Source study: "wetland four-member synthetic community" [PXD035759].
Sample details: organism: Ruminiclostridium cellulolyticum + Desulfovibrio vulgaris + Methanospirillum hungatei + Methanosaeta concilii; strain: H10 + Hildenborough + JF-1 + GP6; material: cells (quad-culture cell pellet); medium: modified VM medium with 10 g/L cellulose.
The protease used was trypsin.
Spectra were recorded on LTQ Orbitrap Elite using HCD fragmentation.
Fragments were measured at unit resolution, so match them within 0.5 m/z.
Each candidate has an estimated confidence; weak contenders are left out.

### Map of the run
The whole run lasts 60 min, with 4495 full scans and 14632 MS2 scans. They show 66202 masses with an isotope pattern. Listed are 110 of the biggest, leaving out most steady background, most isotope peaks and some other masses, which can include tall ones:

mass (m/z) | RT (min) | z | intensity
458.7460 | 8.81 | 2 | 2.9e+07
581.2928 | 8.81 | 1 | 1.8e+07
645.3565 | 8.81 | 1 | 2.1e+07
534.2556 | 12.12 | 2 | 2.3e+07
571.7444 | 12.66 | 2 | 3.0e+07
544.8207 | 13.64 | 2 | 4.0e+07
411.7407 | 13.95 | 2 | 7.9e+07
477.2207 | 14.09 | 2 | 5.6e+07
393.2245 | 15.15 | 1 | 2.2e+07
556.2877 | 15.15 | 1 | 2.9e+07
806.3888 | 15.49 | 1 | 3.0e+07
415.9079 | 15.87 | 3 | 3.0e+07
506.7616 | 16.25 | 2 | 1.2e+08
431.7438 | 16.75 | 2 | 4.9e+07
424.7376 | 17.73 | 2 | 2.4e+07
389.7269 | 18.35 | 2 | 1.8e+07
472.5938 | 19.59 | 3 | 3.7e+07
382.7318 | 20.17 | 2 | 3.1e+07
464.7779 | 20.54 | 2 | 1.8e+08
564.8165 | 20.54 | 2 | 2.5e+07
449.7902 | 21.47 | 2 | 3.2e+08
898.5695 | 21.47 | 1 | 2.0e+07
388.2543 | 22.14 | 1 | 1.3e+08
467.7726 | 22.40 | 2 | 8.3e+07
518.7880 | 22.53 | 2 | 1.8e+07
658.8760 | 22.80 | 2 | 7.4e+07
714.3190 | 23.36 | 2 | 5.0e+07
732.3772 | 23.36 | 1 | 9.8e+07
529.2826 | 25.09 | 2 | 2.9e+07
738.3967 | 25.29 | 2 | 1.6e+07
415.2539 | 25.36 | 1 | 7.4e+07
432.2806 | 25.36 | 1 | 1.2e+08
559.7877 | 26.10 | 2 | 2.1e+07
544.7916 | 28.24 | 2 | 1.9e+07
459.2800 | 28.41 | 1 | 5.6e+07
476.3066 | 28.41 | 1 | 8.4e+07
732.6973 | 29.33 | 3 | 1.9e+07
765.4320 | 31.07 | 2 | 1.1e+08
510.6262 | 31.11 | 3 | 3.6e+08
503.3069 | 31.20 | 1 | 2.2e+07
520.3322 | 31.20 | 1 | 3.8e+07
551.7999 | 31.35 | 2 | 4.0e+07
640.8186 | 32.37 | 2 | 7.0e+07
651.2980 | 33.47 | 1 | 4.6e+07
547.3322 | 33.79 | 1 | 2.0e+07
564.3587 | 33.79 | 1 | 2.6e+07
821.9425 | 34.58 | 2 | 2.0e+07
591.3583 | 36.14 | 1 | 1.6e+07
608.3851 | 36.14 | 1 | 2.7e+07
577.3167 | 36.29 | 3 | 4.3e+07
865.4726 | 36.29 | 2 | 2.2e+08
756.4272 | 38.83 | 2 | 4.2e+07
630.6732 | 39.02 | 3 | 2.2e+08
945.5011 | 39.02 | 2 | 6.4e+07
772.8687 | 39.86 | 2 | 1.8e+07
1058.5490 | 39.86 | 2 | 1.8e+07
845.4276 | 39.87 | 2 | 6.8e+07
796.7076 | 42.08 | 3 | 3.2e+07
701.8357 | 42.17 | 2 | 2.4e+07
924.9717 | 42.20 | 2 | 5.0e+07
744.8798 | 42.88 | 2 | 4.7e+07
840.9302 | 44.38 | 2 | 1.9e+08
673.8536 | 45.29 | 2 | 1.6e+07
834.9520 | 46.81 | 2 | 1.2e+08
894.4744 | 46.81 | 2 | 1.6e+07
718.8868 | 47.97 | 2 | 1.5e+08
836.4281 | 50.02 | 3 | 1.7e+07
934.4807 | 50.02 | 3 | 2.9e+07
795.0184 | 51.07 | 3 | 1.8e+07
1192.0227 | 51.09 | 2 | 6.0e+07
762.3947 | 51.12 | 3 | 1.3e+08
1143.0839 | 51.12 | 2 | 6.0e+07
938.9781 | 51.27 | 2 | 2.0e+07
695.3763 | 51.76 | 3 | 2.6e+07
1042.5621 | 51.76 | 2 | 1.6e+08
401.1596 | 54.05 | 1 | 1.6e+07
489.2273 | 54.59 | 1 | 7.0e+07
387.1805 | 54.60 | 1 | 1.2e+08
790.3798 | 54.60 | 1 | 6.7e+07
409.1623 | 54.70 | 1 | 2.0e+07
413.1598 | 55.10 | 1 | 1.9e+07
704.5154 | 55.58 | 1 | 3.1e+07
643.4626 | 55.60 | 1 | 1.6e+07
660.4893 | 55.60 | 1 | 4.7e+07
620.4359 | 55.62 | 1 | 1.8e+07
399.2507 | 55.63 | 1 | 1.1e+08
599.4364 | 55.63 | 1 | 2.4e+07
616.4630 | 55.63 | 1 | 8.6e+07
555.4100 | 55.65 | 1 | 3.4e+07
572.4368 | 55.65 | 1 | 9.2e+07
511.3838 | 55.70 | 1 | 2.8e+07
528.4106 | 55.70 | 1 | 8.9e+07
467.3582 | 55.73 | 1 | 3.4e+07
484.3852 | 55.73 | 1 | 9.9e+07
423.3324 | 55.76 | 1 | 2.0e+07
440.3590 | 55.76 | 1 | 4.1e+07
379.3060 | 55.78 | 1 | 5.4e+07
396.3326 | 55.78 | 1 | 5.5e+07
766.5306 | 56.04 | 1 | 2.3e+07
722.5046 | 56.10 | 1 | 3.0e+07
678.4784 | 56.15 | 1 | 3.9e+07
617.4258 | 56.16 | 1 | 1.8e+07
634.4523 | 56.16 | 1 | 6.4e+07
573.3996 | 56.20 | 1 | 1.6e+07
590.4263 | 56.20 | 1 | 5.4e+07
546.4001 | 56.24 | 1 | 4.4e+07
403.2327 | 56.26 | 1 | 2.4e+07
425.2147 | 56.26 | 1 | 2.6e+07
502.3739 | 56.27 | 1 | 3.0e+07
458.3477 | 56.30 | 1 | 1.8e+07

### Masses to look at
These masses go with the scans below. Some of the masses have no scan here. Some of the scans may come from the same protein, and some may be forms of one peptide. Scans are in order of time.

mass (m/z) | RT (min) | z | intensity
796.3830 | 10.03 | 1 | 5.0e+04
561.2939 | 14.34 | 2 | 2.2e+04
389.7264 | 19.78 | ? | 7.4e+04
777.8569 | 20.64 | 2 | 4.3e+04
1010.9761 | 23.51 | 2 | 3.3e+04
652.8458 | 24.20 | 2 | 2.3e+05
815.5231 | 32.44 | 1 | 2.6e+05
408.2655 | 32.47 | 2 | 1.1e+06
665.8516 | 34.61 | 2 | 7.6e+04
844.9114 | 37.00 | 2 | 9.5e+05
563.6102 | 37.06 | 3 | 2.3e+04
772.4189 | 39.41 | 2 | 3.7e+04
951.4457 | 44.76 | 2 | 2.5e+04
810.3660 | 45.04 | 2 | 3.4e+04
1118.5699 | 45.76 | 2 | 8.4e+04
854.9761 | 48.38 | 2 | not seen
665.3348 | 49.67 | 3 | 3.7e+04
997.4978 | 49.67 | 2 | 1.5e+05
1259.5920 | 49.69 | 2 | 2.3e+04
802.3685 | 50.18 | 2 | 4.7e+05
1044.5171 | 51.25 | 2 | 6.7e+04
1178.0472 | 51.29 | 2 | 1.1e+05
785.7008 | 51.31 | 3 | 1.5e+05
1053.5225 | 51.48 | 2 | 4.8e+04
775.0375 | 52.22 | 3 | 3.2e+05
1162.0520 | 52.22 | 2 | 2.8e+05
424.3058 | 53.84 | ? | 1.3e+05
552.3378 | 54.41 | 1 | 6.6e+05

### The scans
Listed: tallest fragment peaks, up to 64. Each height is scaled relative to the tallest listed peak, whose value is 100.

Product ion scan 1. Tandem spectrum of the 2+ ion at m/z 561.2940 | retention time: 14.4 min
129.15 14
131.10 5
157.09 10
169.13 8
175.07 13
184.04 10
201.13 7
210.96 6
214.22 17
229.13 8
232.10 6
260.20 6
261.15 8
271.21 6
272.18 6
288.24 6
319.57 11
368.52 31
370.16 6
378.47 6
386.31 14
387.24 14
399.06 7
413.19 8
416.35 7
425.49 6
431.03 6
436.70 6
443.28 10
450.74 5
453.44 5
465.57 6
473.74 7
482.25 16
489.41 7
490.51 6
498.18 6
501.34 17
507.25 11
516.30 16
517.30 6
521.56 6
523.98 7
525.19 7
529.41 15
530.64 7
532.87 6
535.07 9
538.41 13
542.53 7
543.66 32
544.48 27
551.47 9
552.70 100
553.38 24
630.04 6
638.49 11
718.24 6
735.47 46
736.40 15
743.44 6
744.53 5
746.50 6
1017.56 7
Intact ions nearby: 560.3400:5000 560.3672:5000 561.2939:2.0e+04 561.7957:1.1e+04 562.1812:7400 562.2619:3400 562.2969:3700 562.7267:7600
Possible sequences:
1. GTNNPHNVLR [0.99]
Peak assignments: 175.07 [y1] | 288.24 [y2] | 501.34 [y4] | 638.49 [y5] | 735.47 [y6] | 425.49 [y7 2+] | 482.25 [y8 2+] | 532.87 [y9 2+] | 157.09 [y1-H2O] | 271.21 [y2-NH3] | 370.16 [b4-NH3] | 131.10 [a2] | 368.52 [y6 2+ or b7 2+] | 387.24 [b4 or y3] | 552.70 [precursor-H2O 2+] | 736.40 [y6 M+1]

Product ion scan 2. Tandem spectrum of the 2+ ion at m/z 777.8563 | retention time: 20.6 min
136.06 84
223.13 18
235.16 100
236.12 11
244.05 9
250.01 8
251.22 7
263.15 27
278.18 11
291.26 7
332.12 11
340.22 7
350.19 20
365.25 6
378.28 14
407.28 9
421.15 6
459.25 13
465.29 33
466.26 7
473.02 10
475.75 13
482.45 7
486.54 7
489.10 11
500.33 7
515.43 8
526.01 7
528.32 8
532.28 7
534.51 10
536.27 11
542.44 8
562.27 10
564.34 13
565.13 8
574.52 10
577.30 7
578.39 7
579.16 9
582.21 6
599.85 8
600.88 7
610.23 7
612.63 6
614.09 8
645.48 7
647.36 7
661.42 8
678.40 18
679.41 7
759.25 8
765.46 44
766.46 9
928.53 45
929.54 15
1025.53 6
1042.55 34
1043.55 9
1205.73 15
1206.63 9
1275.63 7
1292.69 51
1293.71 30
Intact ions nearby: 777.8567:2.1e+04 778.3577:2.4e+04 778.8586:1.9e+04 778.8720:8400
Possible sequences:
1. YVSYNYSNVSSSGK [0.99]
Peak assignments: 291.26 [y3] | 378.28 [y4] | 465.29 [y5] | 564.34 [y6] | 678.40 [y7] | 765.46 [y8] | 928.53 [y9] | 1042.55 [y10] | 1205.73 [y11] | 1292.69 [y12] | 263.15 [b2] | 350.19 [b3] | 661.42 [y7-NH3] | 1025.53 [y10-NH3] | 1275.63 [y12-NH3] | 332.12 [b3-H2O] | 610.23 [b5-NH3] | 235.16 [a2] | 466.26 [y5 M+1] | 679.41 [y7 M+1] | 766.46 [y8 M+1] | 929.54 [y9 M+1] | 1043.55 [y10 M+1] | 1206.63 [y11 M+1] | 1293.71 [y12 M+1]

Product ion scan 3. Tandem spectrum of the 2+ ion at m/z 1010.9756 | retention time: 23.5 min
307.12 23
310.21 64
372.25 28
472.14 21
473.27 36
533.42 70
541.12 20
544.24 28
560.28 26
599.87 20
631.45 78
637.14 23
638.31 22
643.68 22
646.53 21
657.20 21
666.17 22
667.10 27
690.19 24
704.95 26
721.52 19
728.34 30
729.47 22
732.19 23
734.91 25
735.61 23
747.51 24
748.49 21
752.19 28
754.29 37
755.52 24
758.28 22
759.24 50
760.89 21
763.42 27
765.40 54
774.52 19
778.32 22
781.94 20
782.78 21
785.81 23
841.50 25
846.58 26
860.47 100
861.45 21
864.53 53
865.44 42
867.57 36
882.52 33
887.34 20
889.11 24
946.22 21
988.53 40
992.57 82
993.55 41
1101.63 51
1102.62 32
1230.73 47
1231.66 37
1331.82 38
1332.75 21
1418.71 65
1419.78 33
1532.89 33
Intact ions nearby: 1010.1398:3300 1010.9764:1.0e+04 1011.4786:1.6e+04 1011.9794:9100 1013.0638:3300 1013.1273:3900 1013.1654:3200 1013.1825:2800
Possible sequences:
1. VSSNTNSTELQTQASYYK [0.99]
Peak assignments: 310.21 [y2] | 473.27 [y3] | 560.28 [y4] | 631.45 [y5] | 759.24 [y6] | 860.47 [y7] | 988.53 [y8] | 1101.63 [y9] | 1230.73 [y10] | 1331.82 [y11] | 1418.71 [y12] | 1532.89 [y13] | 472.14 [b5-NH3] | 774.52 [b8-NH3] | 763.42 [a8] | 861.45 [y7 M+1] | 1102.62 [y9 M+1] | 1231.66 [y10 M+1] | 1332.75 [y11 M+1] | 1419.78 [y12 M+1]

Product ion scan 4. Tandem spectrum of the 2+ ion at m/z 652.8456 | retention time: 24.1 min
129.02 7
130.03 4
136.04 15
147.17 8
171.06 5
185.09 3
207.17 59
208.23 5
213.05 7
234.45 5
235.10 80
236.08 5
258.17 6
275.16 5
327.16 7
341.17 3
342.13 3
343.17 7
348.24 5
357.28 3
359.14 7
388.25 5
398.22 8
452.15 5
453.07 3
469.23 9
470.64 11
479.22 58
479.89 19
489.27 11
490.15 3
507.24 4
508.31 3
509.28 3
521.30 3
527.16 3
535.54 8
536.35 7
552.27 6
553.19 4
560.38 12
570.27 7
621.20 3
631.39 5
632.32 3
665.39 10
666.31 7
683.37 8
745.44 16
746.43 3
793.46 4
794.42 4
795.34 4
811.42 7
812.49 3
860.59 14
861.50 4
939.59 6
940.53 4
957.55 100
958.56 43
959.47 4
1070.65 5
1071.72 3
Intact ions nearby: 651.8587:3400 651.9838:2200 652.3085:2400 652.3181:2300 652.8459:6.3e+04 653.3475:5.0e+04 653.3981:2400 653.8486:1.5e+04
Possible sequences:
1. AYIPDNAATLQK [0.99]
Peak assignments: 147.17 [y1] | 275.16 [y2] | 388.25 [y3] | 489.27 [y4] | 631.39 [y6] | 860.59 [y8] | 957.55 [y9] | 479.22 [y9 2+] | 1070.65 [y10] | 235.10 [b2] | 348.24 [b3] | 258.17 [y2-NH3] | 939.59 [y9-H2O] | 207.17 [a2] | 560.38 [y5 or b5] | 745.44 [y7 or b7] | 136.04 [immonium Y] | 490.15 [y4 M+1] | 861.50 [y8 M+1] | 958.56 [y9 M+1] | 1071.72 [y10 M+1]

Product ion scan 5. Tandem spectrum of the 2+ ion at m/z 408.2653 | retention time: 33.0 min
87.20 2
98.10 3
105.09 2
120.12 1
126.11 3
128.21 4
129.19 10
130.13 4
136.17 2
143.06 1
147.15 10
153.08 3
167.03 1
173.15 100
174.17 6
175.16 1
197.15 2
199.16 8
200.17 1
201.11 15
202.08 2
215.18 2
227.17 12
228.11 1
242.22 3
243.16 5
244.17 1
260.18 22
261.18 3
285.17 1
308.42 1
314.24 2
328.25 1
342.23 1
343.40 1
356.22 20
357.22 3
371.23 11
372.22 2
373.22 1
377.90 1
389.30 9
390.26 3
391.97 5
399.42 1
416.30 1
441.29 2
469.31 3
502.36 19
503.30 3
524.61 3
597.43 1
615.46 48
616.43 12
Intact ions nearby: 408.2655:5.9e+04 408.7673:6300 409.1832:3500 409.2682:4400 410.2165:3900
Possible sequences:
1. SIILELK [0.98]
Peak assignments: 147.15 [y1] | 260.18 [y2] | 389.30 [y3] | 502.36 [y4] | 615.46 [y5] | 201.11 [b2] | 129.19 [y1-H2O] | 242.22 [y2-H2O] | 243.16 [y2-NH3] | 371.23 [y3-H2O] | 173.15 [a2] | 390.26 [y3 M+1] | 503.30 [y4 M+1] | 616.43 [y5 M+1]

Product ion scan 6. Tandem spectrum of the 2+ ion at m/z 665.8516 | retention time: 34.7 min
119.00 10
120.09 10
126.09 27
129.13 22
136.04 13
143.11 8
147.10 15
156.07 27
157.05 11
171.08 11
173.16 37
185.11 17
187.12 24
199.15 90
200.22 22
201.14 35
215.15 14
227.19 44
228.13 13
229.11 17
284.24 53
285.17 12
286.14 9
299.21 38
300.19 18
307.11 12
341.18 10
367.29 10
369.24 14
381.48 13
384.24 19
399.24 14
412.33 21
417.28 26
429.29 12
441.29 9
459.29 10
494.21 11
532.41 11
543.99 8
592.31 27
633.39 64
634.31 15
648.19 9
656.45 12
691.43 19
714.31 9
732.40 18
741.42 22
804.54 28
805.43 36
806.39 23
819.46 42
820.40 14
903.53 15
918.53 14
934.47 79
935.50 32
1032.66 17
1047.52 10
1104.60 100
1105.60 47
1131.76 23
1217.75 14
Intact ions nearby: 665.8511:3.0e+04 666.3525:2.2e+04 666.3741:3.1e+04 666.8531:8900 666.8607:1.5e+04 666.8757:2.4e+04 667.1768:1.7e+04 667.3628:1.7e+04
Possible sequences:
1. ILGLDSVTDQNR [0.99]
Peak assignments: 417.28 [y3] | 532.41 [y4] | 633.39 [y5] | 732.40 [y6] | 819.46 [y7] | 934.47 [y8] | 1047.52 [y9] | 1104.60 [y10] | 1217.75 [y11] | 227.19 [b2] | 284.24 [b3] | 399.24 [y3-H2O] | 199.15 [a2] | 369.24 [a4] | 634.31 [y5 M+1] | 820.40 [y7 M+1] | 935.50 [y8 M+1] | 1105.60 [y10 M+1]

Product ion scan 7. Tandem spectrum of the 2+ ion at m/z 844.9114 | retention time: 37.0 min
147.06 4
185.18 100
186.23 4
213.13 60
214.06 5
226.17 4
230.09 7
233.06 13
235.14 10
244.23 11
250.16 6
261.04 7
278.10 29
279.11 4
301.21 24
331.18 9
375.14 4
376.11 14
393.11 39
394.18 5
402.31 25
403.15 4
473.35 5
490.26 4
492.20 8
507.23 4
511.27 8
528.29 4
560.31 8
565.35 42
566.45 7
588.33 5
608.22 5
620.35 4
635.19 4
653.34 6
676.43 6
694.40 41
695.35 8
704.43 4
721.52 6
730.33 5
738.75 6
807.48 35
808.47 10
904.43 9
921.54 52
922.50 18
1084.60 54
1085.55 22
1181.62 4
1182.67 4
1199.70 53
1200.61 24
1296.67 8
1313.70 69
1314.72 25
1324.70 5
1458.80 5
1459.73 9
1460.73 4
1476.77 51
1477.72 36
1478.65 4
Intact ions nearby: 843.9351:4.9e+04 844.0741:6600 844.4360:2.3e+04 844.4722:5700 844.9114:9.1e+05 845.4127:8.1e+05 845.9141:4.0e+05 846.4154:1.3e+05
Possible sequences:
1. LVYNDYNLEYTGPK [0.99]
Peak assignments: 147.06 [y1] | 244.23 [y2] | 301.21 [y3] | 402.31 [y4] | 565.35 [y5] | 694.40 [y6] | 807.48 [y7] | 921.54 [y8] | 1084.60 [y9] | 1199.70 [y10] | 1313.70 [y11] | 1476.77 [y12] | 213.13 [b2] | 376.11 [b3] | 490.26 [b4] | 226.17 [y2-H2O] | 676.43 [y6-H2O] | 904.43 [y8-NH3] | 1181.62 [y10-H2O] | 1182.67 [y10-NH3] | 1296.67 [y11-NH3] | 1458.80 [y12-H2O] | 1459.73 [y12-NH3] | 473.35 [b4-NH3] | 588.33 [b5-NH3] | 185.18 [a2] | 403.15 [y4 M+1] | 566.45 [y5 M+1] | 695.35 [y6 M+1] | 808.47 [y7 M+1] | 922.50 [y8 M+1] | 1085.55 [y9 M+1] | 1200.61 [y10 M+1] | 1314.72 [y11 M+1] | 1460.73 [y12-NH3 M+1] | 1477.72 [y12 M+1]

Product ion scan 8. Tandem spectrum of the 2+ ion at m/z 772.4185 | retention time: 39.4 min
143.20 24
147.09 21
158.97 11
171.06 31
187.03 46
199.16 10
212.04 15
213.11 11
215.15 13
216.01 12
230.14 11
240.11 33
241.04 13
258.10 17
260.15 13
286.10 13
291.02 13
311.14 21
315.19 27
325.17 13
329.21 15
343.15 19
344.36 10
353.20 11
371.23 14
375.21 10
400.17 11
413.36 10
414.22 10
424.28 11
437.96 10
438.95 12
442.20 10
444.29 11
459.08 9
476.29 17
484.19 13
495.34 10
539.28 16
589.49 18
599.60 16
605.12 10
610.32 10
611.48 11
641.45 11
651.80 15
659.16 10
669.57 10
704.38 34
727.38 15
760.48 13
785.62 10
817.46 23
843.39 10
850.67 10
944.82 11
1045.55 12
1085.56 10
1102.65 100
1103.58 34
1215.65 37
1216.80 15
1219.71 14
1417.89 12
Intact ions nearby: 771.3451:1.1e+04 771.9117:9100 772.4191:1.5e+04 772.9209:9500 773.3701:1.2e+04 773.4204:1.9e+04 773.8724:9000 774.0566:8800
Possible sequences:
1. VASALGNNIDLTDIK [0.99]
Peak assignments: 147.09 [y1] | 260.15 [y2] | 375.21 [y3] | 476.29 [y4] | 589.49 [y5] | 704.38 [y6] | 817.46 [y7] | 1045.55 [y9] | 1102.65 [y10] | 1215.65 [y11] | 171.06 [b2] | 258.10 [b3] | 329.21 [b4] | 442.20 [b5] | 727.38 [b8] | 1085.56 [y10-NH3] | 240.11 [b3-H2O] | 311.14 [b4-H2O] | 424.28 [b5-H2O] | 143.20 [a2] | 230.14 [a3] | 1103.58 [y10 M+1] | 1216.80 [y11 M+1]

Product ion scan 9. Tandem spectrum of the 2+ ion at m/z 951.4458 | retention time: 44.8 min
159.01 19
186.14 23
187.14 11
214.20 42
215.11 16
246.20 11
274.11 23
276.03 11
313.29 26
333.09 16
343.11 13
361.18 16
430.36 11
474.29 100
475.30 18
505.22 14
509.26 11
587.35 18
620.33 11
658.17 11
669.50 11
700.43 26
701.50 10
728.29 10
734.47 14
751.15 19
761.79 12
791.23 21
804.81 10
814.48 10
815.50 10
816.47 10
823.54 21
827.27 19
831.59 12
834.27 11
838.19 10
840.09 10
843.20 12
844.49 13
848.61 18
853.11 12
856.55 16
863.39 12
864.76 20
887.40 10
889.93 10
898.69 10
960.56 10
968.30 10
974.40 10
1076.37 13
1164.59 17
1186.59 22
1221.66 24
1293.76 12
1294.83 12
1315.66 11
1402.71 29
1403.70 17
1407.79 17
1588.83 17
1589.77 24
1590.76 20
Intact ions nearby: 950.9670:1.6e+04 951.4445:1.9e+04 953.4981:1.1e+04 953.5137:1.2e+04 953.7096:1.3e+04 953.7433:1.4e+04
Possible sequences:
1. NVVWSESENGFFATGTR selected as M+1 [0.99]
Peak assignments: 505.22 [y5] | 856.55 [y8] | 1186.59 [y11] | 1315.66 [y12] | 1402.71 [y13] | 1588.83 [y14] | 844.49 [y15 2+] | 214.20 [b2] | 313.29 [b3] | 186.14 [a2] | 1221.66 [a11] | 1403.70 [y13 M+1]

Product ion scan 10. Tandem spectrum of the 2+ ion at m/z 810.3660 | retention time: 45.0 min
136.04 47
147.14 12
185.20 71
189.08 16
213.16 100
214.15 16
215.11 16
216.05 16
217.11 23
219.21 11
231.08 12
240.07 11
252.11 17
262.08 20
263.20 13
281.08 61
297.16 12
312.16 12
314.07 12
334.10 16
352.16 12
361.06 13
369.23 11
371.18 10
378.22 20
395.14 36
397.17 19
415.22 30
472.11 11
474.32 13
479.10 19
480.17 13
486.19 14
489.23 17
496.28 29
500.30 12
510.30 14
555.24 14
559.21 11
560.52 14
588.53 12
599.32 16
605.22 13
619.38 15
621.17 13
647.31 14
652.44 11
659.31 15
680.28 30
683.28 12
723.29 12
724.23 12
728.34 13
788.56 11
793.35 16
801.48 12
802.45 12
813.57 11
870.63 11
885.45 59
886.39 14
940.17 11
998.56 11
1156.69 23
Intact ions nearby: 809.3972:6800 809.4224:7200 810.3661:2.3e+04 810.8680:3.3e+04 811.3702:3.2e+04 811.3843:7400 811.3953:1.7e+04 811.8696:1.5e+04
Possible sequences:
1. VLVGTEFSSGFTNM[Oxidation]D [0.99]
Peak assignments: 281.08 [y2] | 395.14 [y3] | 496.28 [y4] | 213.16 [b2] | 312.16 [b3] | 369.23 [b4] | 599.32 [b6] | 479.10 [y4-NH3] | 683.28 [y6-NH3] | 728.34 [b7-H2O] | 185.20 [a2] | 801.48 [precursor-H2O 2+]

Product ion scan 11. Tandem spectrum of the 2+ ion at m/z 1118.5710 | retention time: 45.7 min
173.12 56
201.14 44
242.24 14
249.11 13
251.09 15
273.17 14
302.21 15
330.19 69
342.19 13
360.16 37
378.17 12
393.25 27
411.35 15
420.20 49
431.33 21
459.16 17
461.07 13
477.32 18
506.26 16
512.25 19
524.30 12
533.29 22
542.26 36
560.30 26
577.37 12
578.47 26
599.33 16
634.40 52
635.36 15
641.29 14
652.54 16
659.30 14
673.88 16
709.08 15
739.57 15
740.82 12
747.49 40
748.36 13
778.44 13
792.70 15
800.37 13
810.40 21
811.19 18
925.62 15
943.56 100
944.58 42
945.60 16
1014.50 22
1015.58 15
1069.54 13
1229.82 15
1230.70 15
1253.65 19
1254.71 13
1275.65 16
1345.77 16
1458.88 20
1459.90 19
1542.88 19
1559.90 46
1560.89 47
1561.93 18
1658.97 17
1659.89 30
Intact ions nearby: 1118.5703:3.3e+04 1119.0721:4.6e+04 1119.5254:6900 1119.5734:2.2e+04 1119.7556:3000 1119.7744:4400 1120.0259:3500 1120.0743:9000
Possible sequences: none found

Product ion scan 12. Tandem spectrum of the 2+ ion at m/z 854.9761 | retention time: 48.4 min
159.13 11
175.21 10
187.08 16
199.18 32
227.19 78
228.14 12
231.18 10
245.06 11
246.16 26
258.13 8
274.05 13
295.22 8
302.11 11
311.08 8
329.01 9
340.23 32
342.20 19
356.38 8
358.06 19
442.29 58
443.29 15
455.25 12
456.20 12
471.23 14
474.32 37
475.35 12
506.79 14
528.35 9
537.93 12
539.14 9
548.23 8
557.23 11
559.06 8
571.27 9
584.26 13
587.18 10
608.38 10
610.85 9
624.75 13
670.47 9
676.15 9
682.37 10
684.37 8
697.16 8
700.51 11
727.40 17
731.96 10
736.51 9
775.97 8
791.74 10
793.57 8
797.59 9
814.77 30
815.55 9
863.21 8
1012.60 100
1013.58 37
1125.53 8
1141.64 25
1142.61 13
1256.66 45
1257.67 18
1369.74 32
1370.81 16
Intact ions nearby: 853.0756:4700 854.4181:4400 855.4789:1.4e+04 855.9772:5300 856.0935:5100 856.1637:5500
Possible sequences:
1. LLILDEPTSGLDPVAR [0.99]
Peak assignments: 175.21 [y1] | 246.16 [y2] | 442.29 [y4] | 557.23 [y5] | 670.47 [y6] | 727.40 [y7] | 1012.60 [y10] | 506.79 [y10 2+] | 1141.64 [y11] | 571.27 [y11 2+] | 1256.66 [y12] | 1369.74 [y13] | 227.19 [b2] | 340.23 [b3] | 199.18 [a2] | 443.29 [y4 M+1] | 1013.58 [y10 M+1] | 1142.61 [y11 M+1] | 1257.67 [y12 M+1] | 1370.81 [y13 M+1]

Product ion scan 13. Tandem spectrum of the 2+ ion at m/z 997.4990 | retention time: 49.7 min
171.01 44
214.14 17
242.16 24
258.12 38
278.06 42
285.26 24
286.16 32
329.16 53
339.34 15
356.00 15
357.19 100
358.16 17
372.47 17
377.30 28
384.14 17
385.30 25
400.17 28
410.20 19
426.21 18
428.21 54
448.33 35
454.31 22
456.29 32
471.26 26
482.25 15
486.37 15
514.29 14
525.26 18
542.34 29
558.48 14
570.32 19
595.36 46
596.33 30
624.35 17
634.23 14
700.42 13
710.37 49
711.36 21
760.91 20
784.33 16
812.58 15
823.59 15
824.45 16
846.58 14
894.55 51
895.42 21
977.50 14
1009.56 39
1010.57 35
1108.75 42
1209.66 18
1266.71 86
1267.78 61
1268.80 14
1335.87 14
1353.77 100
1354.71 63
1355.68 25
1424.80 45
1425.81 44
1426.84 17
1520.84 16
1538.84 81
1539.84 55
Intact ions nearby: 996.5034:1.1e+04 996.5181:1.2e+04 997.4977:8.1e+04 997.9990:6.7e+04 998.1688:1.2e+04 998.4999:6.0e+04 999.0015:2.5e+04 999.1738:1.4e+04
Possible sequences:
1. VAADVNASGTVDALDFAVMK [0.99]
Peak assignments: 278.06 [y2] | 377.30 [y3] | 448.33 [y4] | 595.36 [y5] | 710.37 [y6] | 823.59 [y7] | 894.55 [y8] | 1009.56 [y9] | 1108.75 [y10] | 1209.66 [y11] | 1266.71 [y12] | 1353.77 [y13] | 1424.80 [y14] | 1538.84 [y15] | 242.16 [b3] | 357.19 [b4] | 456.29 [b5] | 570.32 [b6] | 1520.84 [y15-H2O] | 760.91 [y15-H2O 2+] | 339.34 [b4-H2O] | 624.35 [b7-NH3] | 214.14 [a3] | 542.34 [a6] | 700.42 [a8] | 358.16 [b4 M+1] | 895.42 [y8 M+1] | 1267.78 [y12 M+1] | 1354.71 [y13 M+1] | 1425.81 [y14 M+1] | 1539.84 [y15 M+1]

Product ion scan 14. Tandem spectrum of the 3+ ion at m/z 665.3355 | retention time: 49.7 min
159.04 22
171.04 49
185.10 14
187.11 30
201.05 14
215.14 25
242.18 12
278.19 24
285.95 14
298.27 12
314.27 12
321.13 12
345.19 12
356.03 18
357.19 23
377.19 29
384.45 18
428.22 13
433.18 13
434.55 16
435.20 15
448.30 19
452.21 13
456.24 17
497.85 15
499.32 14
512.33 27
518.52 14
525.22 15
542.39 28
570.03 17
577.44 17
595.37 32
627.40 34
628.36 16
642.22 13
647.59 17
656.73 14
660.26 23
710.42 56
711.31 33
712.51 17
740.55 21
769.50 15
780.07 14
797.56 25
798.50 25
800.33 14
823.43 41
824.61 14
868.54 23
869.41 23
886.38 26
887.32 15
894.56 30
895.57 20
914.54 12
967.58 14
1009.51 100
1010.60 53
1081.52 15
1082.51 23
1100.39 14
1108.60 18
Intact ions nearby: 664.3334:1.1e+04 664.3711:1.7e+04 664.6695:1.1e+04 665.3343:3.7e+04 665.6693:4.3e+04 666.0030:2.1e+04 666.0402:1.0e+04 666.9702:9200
Same neutral mass as scan 13, in a different charge state and at about the same time. The peaks in common include scan 13's y3, y4, y5, y6, y7, y8, y9 and y10.
Possible sequences:
1. VAADVNASGTVDALDFAVMK [0.99]
Peak assignments: 278.19 [y2] | 377.19 [y3] | 448.30 [y4] | 595.37 [y5] | 298.27 [y5 2+] | 710.42 [y6] | 823.43 [y7] | 894.56 [y8] | 1009.51 [y9] | 1108.60 [y10] | 171.04 [b2] | 242.18 [b3] | 357.19 [b4] | 456.24 [b5] | 886.38 [b10] | 1082.51 [b12-H2O] | 428.22 [a5] | 711.31 [y6 M+1] | 824.61 [y7 M+1] | 887.32 [b10 M+1] | 895.57 [y8 M+1] | 1010.60 [y9 M+1]

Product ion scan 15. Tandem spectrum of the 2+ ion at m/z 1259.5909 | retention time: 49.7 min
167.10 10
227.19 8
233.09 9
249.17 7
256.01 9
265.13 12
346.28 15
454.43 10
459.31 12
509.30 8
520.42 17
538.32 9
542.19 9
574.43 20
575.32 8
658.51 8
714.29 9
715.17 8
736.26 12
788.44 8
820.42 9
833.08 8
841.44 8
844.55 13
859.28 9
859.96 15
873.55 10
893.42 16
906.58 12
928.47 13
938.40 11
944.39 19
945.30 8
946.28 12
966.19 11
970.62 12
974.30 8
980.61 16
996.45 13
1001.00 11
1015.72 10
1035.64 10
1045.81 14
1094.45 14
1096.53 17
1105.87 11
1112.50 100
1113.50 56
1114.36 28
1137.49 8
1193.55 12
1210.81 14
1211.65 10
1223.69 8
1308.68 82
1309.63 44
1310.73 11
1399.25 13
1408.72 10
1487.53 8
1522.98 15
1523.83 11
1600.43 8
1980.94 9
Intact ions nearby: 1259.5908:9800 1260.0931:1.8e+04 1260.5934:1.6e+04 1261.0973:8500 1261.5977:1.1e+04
Possible sequences:
1. YTGSEPTFIDVPVPAGNN[Deamidated]SYNFK [0.55]
2. YTGSEPTFIDVPVPAGN[Deamidated]NSYNFK [0.25]
Too few site-determining ions to place the modification firmly.
Peak assignments, taking the likeliest candidate: 658.51 [y5] | 944.39 [y8] | 1112.50 [y10] | 1308.68 [y12] | 1980.94 [y18] | 265.13 [b2] | 538.32 [b5] | 736.26 [b7] | 996.45 [b9] | 1210.81 [b11] | 1094.45 [y10-H2O or b10-NH3] | 945.30 [y8 M+1] | 1113.50 [y10 M+1] | 1309.63 [y12 M+1]

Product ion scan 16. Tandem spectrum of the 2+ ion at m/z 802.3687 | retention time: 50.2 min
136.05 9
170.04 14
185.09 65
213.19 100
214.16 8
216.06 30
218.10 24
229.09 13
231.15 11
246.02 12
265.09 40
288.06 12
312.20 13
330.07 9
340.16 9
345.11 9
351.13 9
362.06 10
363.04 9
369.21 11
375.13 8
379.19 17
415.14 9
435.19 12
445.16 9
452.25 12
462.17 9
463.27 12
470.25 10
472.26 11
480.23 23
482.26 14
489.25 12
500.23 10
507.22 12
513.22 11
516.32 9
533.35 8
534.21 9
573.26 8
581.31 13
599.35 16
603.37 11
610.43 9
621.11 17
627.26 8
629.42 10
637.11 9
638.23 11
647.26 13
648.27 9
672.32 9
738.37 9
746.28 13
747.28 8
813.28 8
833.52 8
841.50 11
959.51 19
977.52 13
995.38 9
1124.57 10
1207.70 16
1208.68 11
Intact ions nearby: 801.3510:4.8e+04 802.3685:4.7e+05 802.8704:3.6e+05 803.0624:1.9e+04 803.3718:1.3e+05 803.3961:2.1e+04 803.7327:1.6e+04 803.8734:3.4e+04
Against scan 10, this peptide measures about 15.99 Da lighter. Shared peaks include scan 10's b2, b3, b4 and b6. Shifted by that mass: that scan's y2 to 265.09, y3 to 379.19, y4 to 480.23.
Possible sequences:
1. VLVGTEFSSGFTNMD [0.99]
Peak assignments: 265.09 [y2] | 379.19 [y3] | 480.23 [y4] | 627.26 [y5] | 213.19 [b2] | 312.20 [b3] | 369.21 [b4] | 470.25 [b5] | 599.35 [b6] | 833.52 [b8] | 977.52 [b10] | 1124.57 [b11] | 462.17 [y4-H2O] | 452.25 [b5-H2O] | 581.31 [b6-H2O] | 959.51 [b10-H2O] | 1207.70 [b12-H2O] | 185.09 [a2] | 1208.68 [b12-H2O M+1]

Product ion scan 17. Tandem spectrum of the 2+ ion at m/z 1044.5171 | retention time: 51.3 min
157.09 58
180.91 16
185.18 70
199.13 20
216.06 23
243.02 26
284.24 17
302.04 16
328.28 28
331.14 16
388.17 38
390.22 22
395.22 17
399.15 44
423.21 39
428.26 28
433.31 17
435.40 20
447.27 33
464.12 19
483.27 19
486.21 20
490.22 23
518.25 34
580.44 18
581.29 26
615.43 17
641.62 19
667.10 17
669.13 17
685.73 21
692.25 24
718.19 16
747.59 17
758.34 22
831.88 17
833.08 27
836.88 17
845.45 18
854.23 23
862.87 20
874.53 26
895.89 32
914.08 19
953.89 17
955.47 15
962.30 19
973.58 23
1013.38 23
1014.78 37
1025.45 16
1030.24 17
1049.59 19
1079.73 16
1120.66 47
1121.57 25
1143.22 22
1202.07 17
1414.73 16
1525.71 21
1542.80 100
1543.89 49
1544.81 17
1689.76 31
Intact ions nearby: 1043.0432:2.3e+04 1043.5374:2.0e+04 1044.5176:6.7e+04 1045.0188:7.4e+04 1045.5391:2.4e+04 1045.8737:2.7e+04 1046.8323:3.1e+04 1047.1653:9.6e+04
Possible sequences: no confident match

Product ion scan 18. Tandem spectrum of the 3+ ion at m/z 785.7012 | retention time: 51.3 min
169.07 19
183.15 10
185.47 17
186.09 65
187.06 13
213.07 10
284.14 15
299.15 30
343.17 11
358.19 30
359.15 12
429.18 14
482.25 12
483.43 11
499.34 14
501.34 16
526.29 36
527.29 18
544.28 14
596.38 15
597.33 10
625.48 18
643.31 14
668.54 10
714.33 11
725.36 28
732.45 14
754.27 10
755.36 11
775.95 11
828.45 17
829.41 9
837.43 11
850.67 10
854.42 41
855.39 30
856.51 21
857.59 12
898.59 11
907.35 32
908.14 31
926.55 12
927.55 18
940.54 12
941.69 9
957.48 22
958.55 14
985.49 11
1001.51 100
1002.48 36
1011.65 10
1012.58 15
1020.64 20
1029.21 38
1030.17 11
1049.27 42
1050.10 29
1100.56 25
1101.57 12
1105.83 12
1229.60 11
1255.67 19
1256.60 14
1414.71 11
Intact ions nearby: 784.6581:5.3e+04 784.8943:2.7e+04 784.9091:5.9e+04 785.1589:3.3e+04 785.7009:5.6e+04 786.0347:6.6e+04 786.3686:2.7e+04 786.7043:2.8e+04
Possible sequences:
1. GQIPIW[Dioxidation]DVANEVFEENGSYR [0.80]
Peak assignments: 482.25 [y4] | 596.38 [y5] | 725.36 [y6] | 854.42 [y7] | 1001.51 [y8] | 501.34 [y8 2+] | 1100.56 [y9] | 1229.60 [y10] | 1414.71 [y12] | 1029.21 [y17 2+] | 186.09 [b2] | 299.15 [b3] | 1012.58 [b9] | 1255.67 [b11] | 837.43 [y7-NH3] | 169.07 [b2-NH3] | 1002.48 [y8 M+1] | 1101.57 [y9 M+1] | 1256.60 [b11 M+1]

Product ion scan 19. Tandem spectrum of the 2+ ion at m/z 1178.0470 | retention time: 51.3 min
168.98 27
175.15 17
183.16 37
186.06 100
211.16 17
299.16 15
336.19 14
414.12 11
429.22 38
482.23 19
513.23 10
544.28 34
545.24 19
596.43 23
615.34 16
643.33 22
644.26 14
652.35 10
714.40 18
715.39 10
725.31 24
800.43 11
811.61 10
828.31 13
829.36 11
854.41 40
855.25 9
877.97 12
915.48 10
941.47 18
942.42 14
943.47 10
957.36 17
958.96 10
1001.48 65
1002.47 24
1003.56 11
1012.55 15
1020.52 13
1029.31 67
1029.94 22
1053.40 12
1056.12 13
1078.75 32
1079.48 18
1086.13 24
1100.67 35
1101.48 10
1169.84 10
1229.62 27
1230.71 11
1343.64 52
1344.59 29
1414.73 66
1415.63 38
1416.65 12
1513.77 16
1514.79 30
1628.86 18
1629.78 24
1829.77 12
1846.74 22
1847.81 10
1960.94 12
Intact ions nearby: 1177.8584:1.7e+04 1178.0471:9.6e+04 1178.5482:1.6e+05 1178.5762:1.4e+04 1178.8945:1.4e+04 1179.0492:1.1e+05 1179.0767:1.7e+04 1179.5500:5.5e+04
Possible sequences:
1. GQIPIW[Dioxidation]DVANEVFEENGSYR [0.90]
Peak assignments: 175.15 [y1] | 482.23 [y4] | 596.43 [y5] | 725.31 [y6] | 854.41 [y7] | 1001.48 [y8] | 1100.67 [y9] | 1229.62 [y10] | 615.34 [y10 2+] | 1343.64 [y11] | 1414.73 [y12] | 1513.77 [y13] | 1628.86 [y14] | 1846.74 [y15] | 1029.31 [y17 2+] | 186.06 [b2] | 299.16 [b3] | 941.47 [b8] | 1012.55 [b9] | 1829.77 [y15-NH3] | 168.98 [b2-NH3] | 855.25 [y7 M+1] | 1002.47 [y8 M+1] | 1101.48 [y9 M+1] | 1230.71 [y10 M+1] | 1344.59 [y11 M+1] | 1415.63 [y12 M+1] | 1847.81 [y15 M+1]

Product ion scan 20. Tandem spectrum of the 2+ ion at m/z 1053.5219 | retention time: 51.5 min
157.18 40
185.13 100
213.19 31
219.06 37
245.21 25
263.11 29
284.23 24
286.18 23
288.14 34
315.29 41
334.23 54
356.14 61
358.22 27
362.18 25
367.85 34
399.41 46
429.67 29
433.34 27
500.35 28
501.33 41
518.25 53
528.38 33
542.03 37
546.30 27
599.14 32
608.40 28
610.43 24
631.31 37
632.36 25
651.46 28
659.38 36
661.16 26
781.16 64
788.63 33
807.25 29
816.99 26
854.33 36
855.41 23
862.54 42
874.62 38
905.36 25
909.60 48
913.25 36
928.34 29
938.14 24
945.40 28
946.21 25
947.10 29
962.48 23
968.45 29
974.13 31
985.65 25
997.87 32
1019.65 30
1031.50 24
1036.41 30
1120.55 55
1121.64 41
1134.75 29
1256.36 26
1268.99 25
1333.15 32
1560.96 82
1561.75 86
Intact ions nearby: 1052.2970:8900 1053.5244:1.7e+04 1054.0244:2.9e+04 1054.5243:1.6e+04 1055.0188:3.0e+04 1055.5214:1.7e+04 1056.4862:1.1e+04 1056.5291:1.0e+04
Possible sequences:
1. ALVDFPDEVFVNEIQNEK [0.98]
Peak assignments: 518.25 [y4] | 631.31 [y5] | 874.62 [y7] | 1120.55 [y9] | 610.43 [y10 2+] | 781.16 [y13 2+] | 854.33 [y14 2+] | 185.13 [b2] | 284.23 [b3] | 546.30 [b5] | 528.38 [b5-H2O] | 968.45 [b9-H2O] | 157.18 [a2] | 1121.64 [y9 M+1]

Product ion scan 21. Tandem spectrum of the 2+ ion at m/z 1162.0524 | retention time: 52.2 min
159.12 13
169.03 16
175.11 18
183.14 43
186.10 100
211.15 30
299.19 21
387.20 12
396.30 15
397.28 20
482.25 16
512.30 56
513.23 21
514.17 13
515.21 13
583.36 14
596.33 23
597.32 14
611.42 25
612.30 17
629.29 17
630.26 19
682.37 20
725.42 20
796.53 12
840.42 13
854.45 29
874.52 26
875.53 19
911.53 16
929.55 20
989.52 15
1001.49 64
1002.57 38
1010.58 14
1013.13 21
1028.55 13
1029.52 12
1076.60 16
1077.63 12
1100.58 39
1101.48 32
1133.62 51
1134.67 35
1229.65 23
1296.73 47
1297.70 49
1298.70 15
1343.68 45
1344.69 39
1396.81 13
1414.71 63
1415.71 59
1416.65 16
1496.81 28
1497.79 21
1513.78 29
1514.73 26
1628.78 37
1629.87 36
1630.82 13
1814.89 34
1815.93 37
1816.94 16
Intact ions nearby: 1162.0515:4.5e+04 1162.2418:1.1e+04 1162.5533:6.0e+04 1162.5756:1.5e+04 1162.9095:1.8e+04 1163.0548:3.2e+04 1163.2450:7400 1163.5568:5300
Compared with scan 19, this peptide measures about 31.99 Da lighter. Shared peaks include that scan's y7, y8, y9, y10, y11, y12, y13 and y14. Shifted by that mass, divided by the ion's charge: scan 19's y15 to 1814.89, y17 2+ to 1013.13.
Possible sequences:
1. GQIPIWDVANEVFEENGSYR [0.99]
Peak assignments: 175.11 [y1] | 482.25 [y4] | 596.33 [y5] | 725.42 [y6] | 854.45 [y7] | 1001.49 [y8] | 1100.58 [y9] | 1229.65 [y10] | 1343.68 [y11] | 1414.71 [y12] | 1513.78 [y13] | 1628.78 [y14] | 1814.89 [y15] | 1013.13 [y17 2+] | 1133.62 [y19 2+] | 186.10 [b2] | 299.19 [b3] | 396.30 [b4] | 1496.81 [y13-NH3] | 169.03 [b2-NH3] | 1076.60 [b10-H2O] | 159.12 [immonium W] | 1002.57 [y8 M+1] | 1101.48 [y9 M+1] | 1344.69 [y11 M+1] | 1415.71 [y12 M+1] | 1497.79 [y13-NH3 M+1] | 1514.73 [y13 M+1] | 1629.87 [y14 M+1] | 1815.93 [y15 M+1]

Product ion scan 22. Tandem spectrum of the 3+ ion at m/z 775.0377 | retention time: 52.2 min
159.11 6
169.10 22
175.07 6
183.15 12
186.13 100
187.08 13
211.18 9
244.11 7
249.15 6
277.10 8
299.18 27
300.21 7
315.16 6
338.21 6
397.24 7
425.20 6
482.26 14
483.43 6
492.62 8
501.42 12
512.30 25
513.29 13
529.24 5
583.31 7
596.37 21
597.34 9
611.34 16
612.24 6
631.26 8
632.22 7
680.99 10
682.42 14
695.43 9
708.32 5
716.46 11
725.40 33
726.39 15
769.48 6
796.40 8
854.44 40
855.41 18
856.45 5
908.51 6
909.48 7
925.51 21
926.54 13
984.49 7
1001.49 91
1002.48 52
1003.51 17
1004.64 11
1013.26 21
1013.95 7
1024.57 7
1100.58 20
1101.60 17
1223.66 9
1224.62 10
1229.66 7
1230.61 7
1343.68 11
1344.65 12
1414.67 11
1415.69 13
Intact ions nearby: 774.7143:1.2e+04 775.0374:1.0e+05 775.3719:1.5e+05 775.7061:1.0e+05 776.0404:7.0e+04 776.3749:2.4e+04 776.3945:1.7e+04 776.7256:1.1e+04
Same neutral mass as scan 21, at another charge and at about the same time. Recurring here: scan 21's y6, y7, y8, y9, y10, y11, y12 and y17 2+.
Possible sequences:
1. GQIPIWDVANEVFEENGSYR [0.99]
Peak assignments: 175.07 [y1] | 338.21 [y2] | 425.20 [y3] | 482.26 [y4] | 596.37 [y5] | 725.40 [y6] | 854.44 [y7] | 1001.49 [y8] | 501.42 [y8 2+] | 1100.58 [y9] | 1229.66 [y10] | 1343.68 [y11] | 1414.67 [y12] | 1013.26 [y17 2+] | 186.13 [b2] | 299.18 [b3] | 695.43 [b6] | 909.48 [b8] | 1223.66 [b11] | 169.10 [b2-NH3] | 159.11 [immonium W] | 483.43 [y4 M+1] | 597.34 [y5 M+1] | 726.39 [y6 M+1] | 855.41 [y7 M+1] | 1002.48 [y8 M+1] | 1101.60 [y9 M+1] | 1344.65 [y11 M+1]

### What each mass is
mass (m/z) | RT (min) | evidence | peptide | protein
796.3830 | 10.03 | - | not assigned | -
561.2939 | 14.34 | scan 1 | GTNNPHNVLR | rpsE
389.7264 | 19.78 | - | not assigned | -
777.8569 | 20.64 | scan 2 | YVSYNYSNVSSSGK | Uncharacterized protein (B8I286)
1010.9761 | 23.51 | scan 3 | VSSNTNSTELQTQASYYK | xyn10A
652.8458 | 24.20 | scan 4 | AYIPDNAATLQK | Uncharacterized protein (B8I286)
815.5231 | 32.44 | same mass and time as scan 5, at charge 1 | SIILELK | khpA
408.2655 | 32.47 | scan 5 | SIILELK | khpA
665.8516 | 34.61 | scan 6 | ILGLDSVTDQNR | ABC transporter related (B8I530)
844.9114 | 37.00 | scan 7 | LVYNDYNLEYTGPK | xyn10A
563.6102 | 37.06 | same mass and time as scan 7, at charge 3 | LVYNDYNLEYTGPK | xyn10A
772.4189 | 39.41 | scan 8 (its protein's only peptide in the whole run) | VASALGNNIDLTDIK | Beta-xylanase (B8I5B9) (rests on one peptide)
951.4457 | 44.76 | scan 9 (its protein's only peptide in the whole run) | NVVWSESENGFFATGTR selected as M+1 | Photosynthesis system II assembly factor Ycf48/Hcf136-like domain-containing protein (B8I780) (rests on one peptide)
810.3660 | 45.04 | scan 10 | VLVGTEFSSGFTNM[Oxidation]D | xyn10A
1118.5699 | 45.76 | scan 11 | not assigned | -
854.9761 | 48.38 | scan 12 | LLILDEPTSGLDPVAR | ABC transporter related (B8I530)
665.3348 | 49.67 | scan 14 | VAADVNASGTVDALDFAVMK | xyn10A
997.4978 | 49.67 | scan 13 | VAADVNASGTVDALDFAVMK | xyn10A
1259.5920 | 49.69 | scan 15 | YTGSEPTFIDVPVPAGNN[Deamidated]SYNFK (site uncertain) | Uncharacterized protein (B8I286)
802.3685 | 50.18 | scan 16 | VLVGTEFSSGFTNMD | xyn10A
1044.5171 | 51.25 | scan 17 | not assigned | -
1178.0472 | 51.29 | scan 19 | GQIPIW[Dioxidation]DVANEVFEENGSYR | xyn10A
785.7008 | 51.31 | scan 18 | GQIPIW[Dioxidation]DVANEVFEENGSYR (uncertain) | xyn10A, if the peptide is right
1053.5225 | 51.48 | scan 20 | ALVDFPDEVFVNEIQNEK | khpA
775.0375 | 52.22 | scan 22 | GQIPIWDVANEVFEENGSYR | xyn10A
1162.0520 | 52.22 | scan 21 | GQIPIWDVANEVFEENGSYR | xyn10A
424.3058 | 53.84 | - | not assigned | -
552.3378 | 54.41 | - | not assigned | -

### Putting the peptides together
- Scans 2, 4 and 15: 3 peptides of Uncharacterized protein (Ccel_3461, B8I286). These scans cover residues 26-37, 226-239 and 348-370 of its 386 residues.
- Scans 3, 7, 10, 13, 14, 16, 19, 21 and 22: 5 peptides of Beta-xylanase (xyn10A, Q0PRN5). These scans cover residues 44-58, 149-168, 197-210, 271-288 and 390-409 of its 423 residues. Scan 18 may belong here too.
- Scans 5 and 20: 2 peptides of RNA-binding protein KhpA (khpA, B8I7T3). These scans cover residues 12-36 of its 77 residues.
- Scans 6 and 12: 2 peptides of ABC transporter related (Ccel_0223, B8I530). These scans cover residues 62-73 and 150-165 of its 286 residues.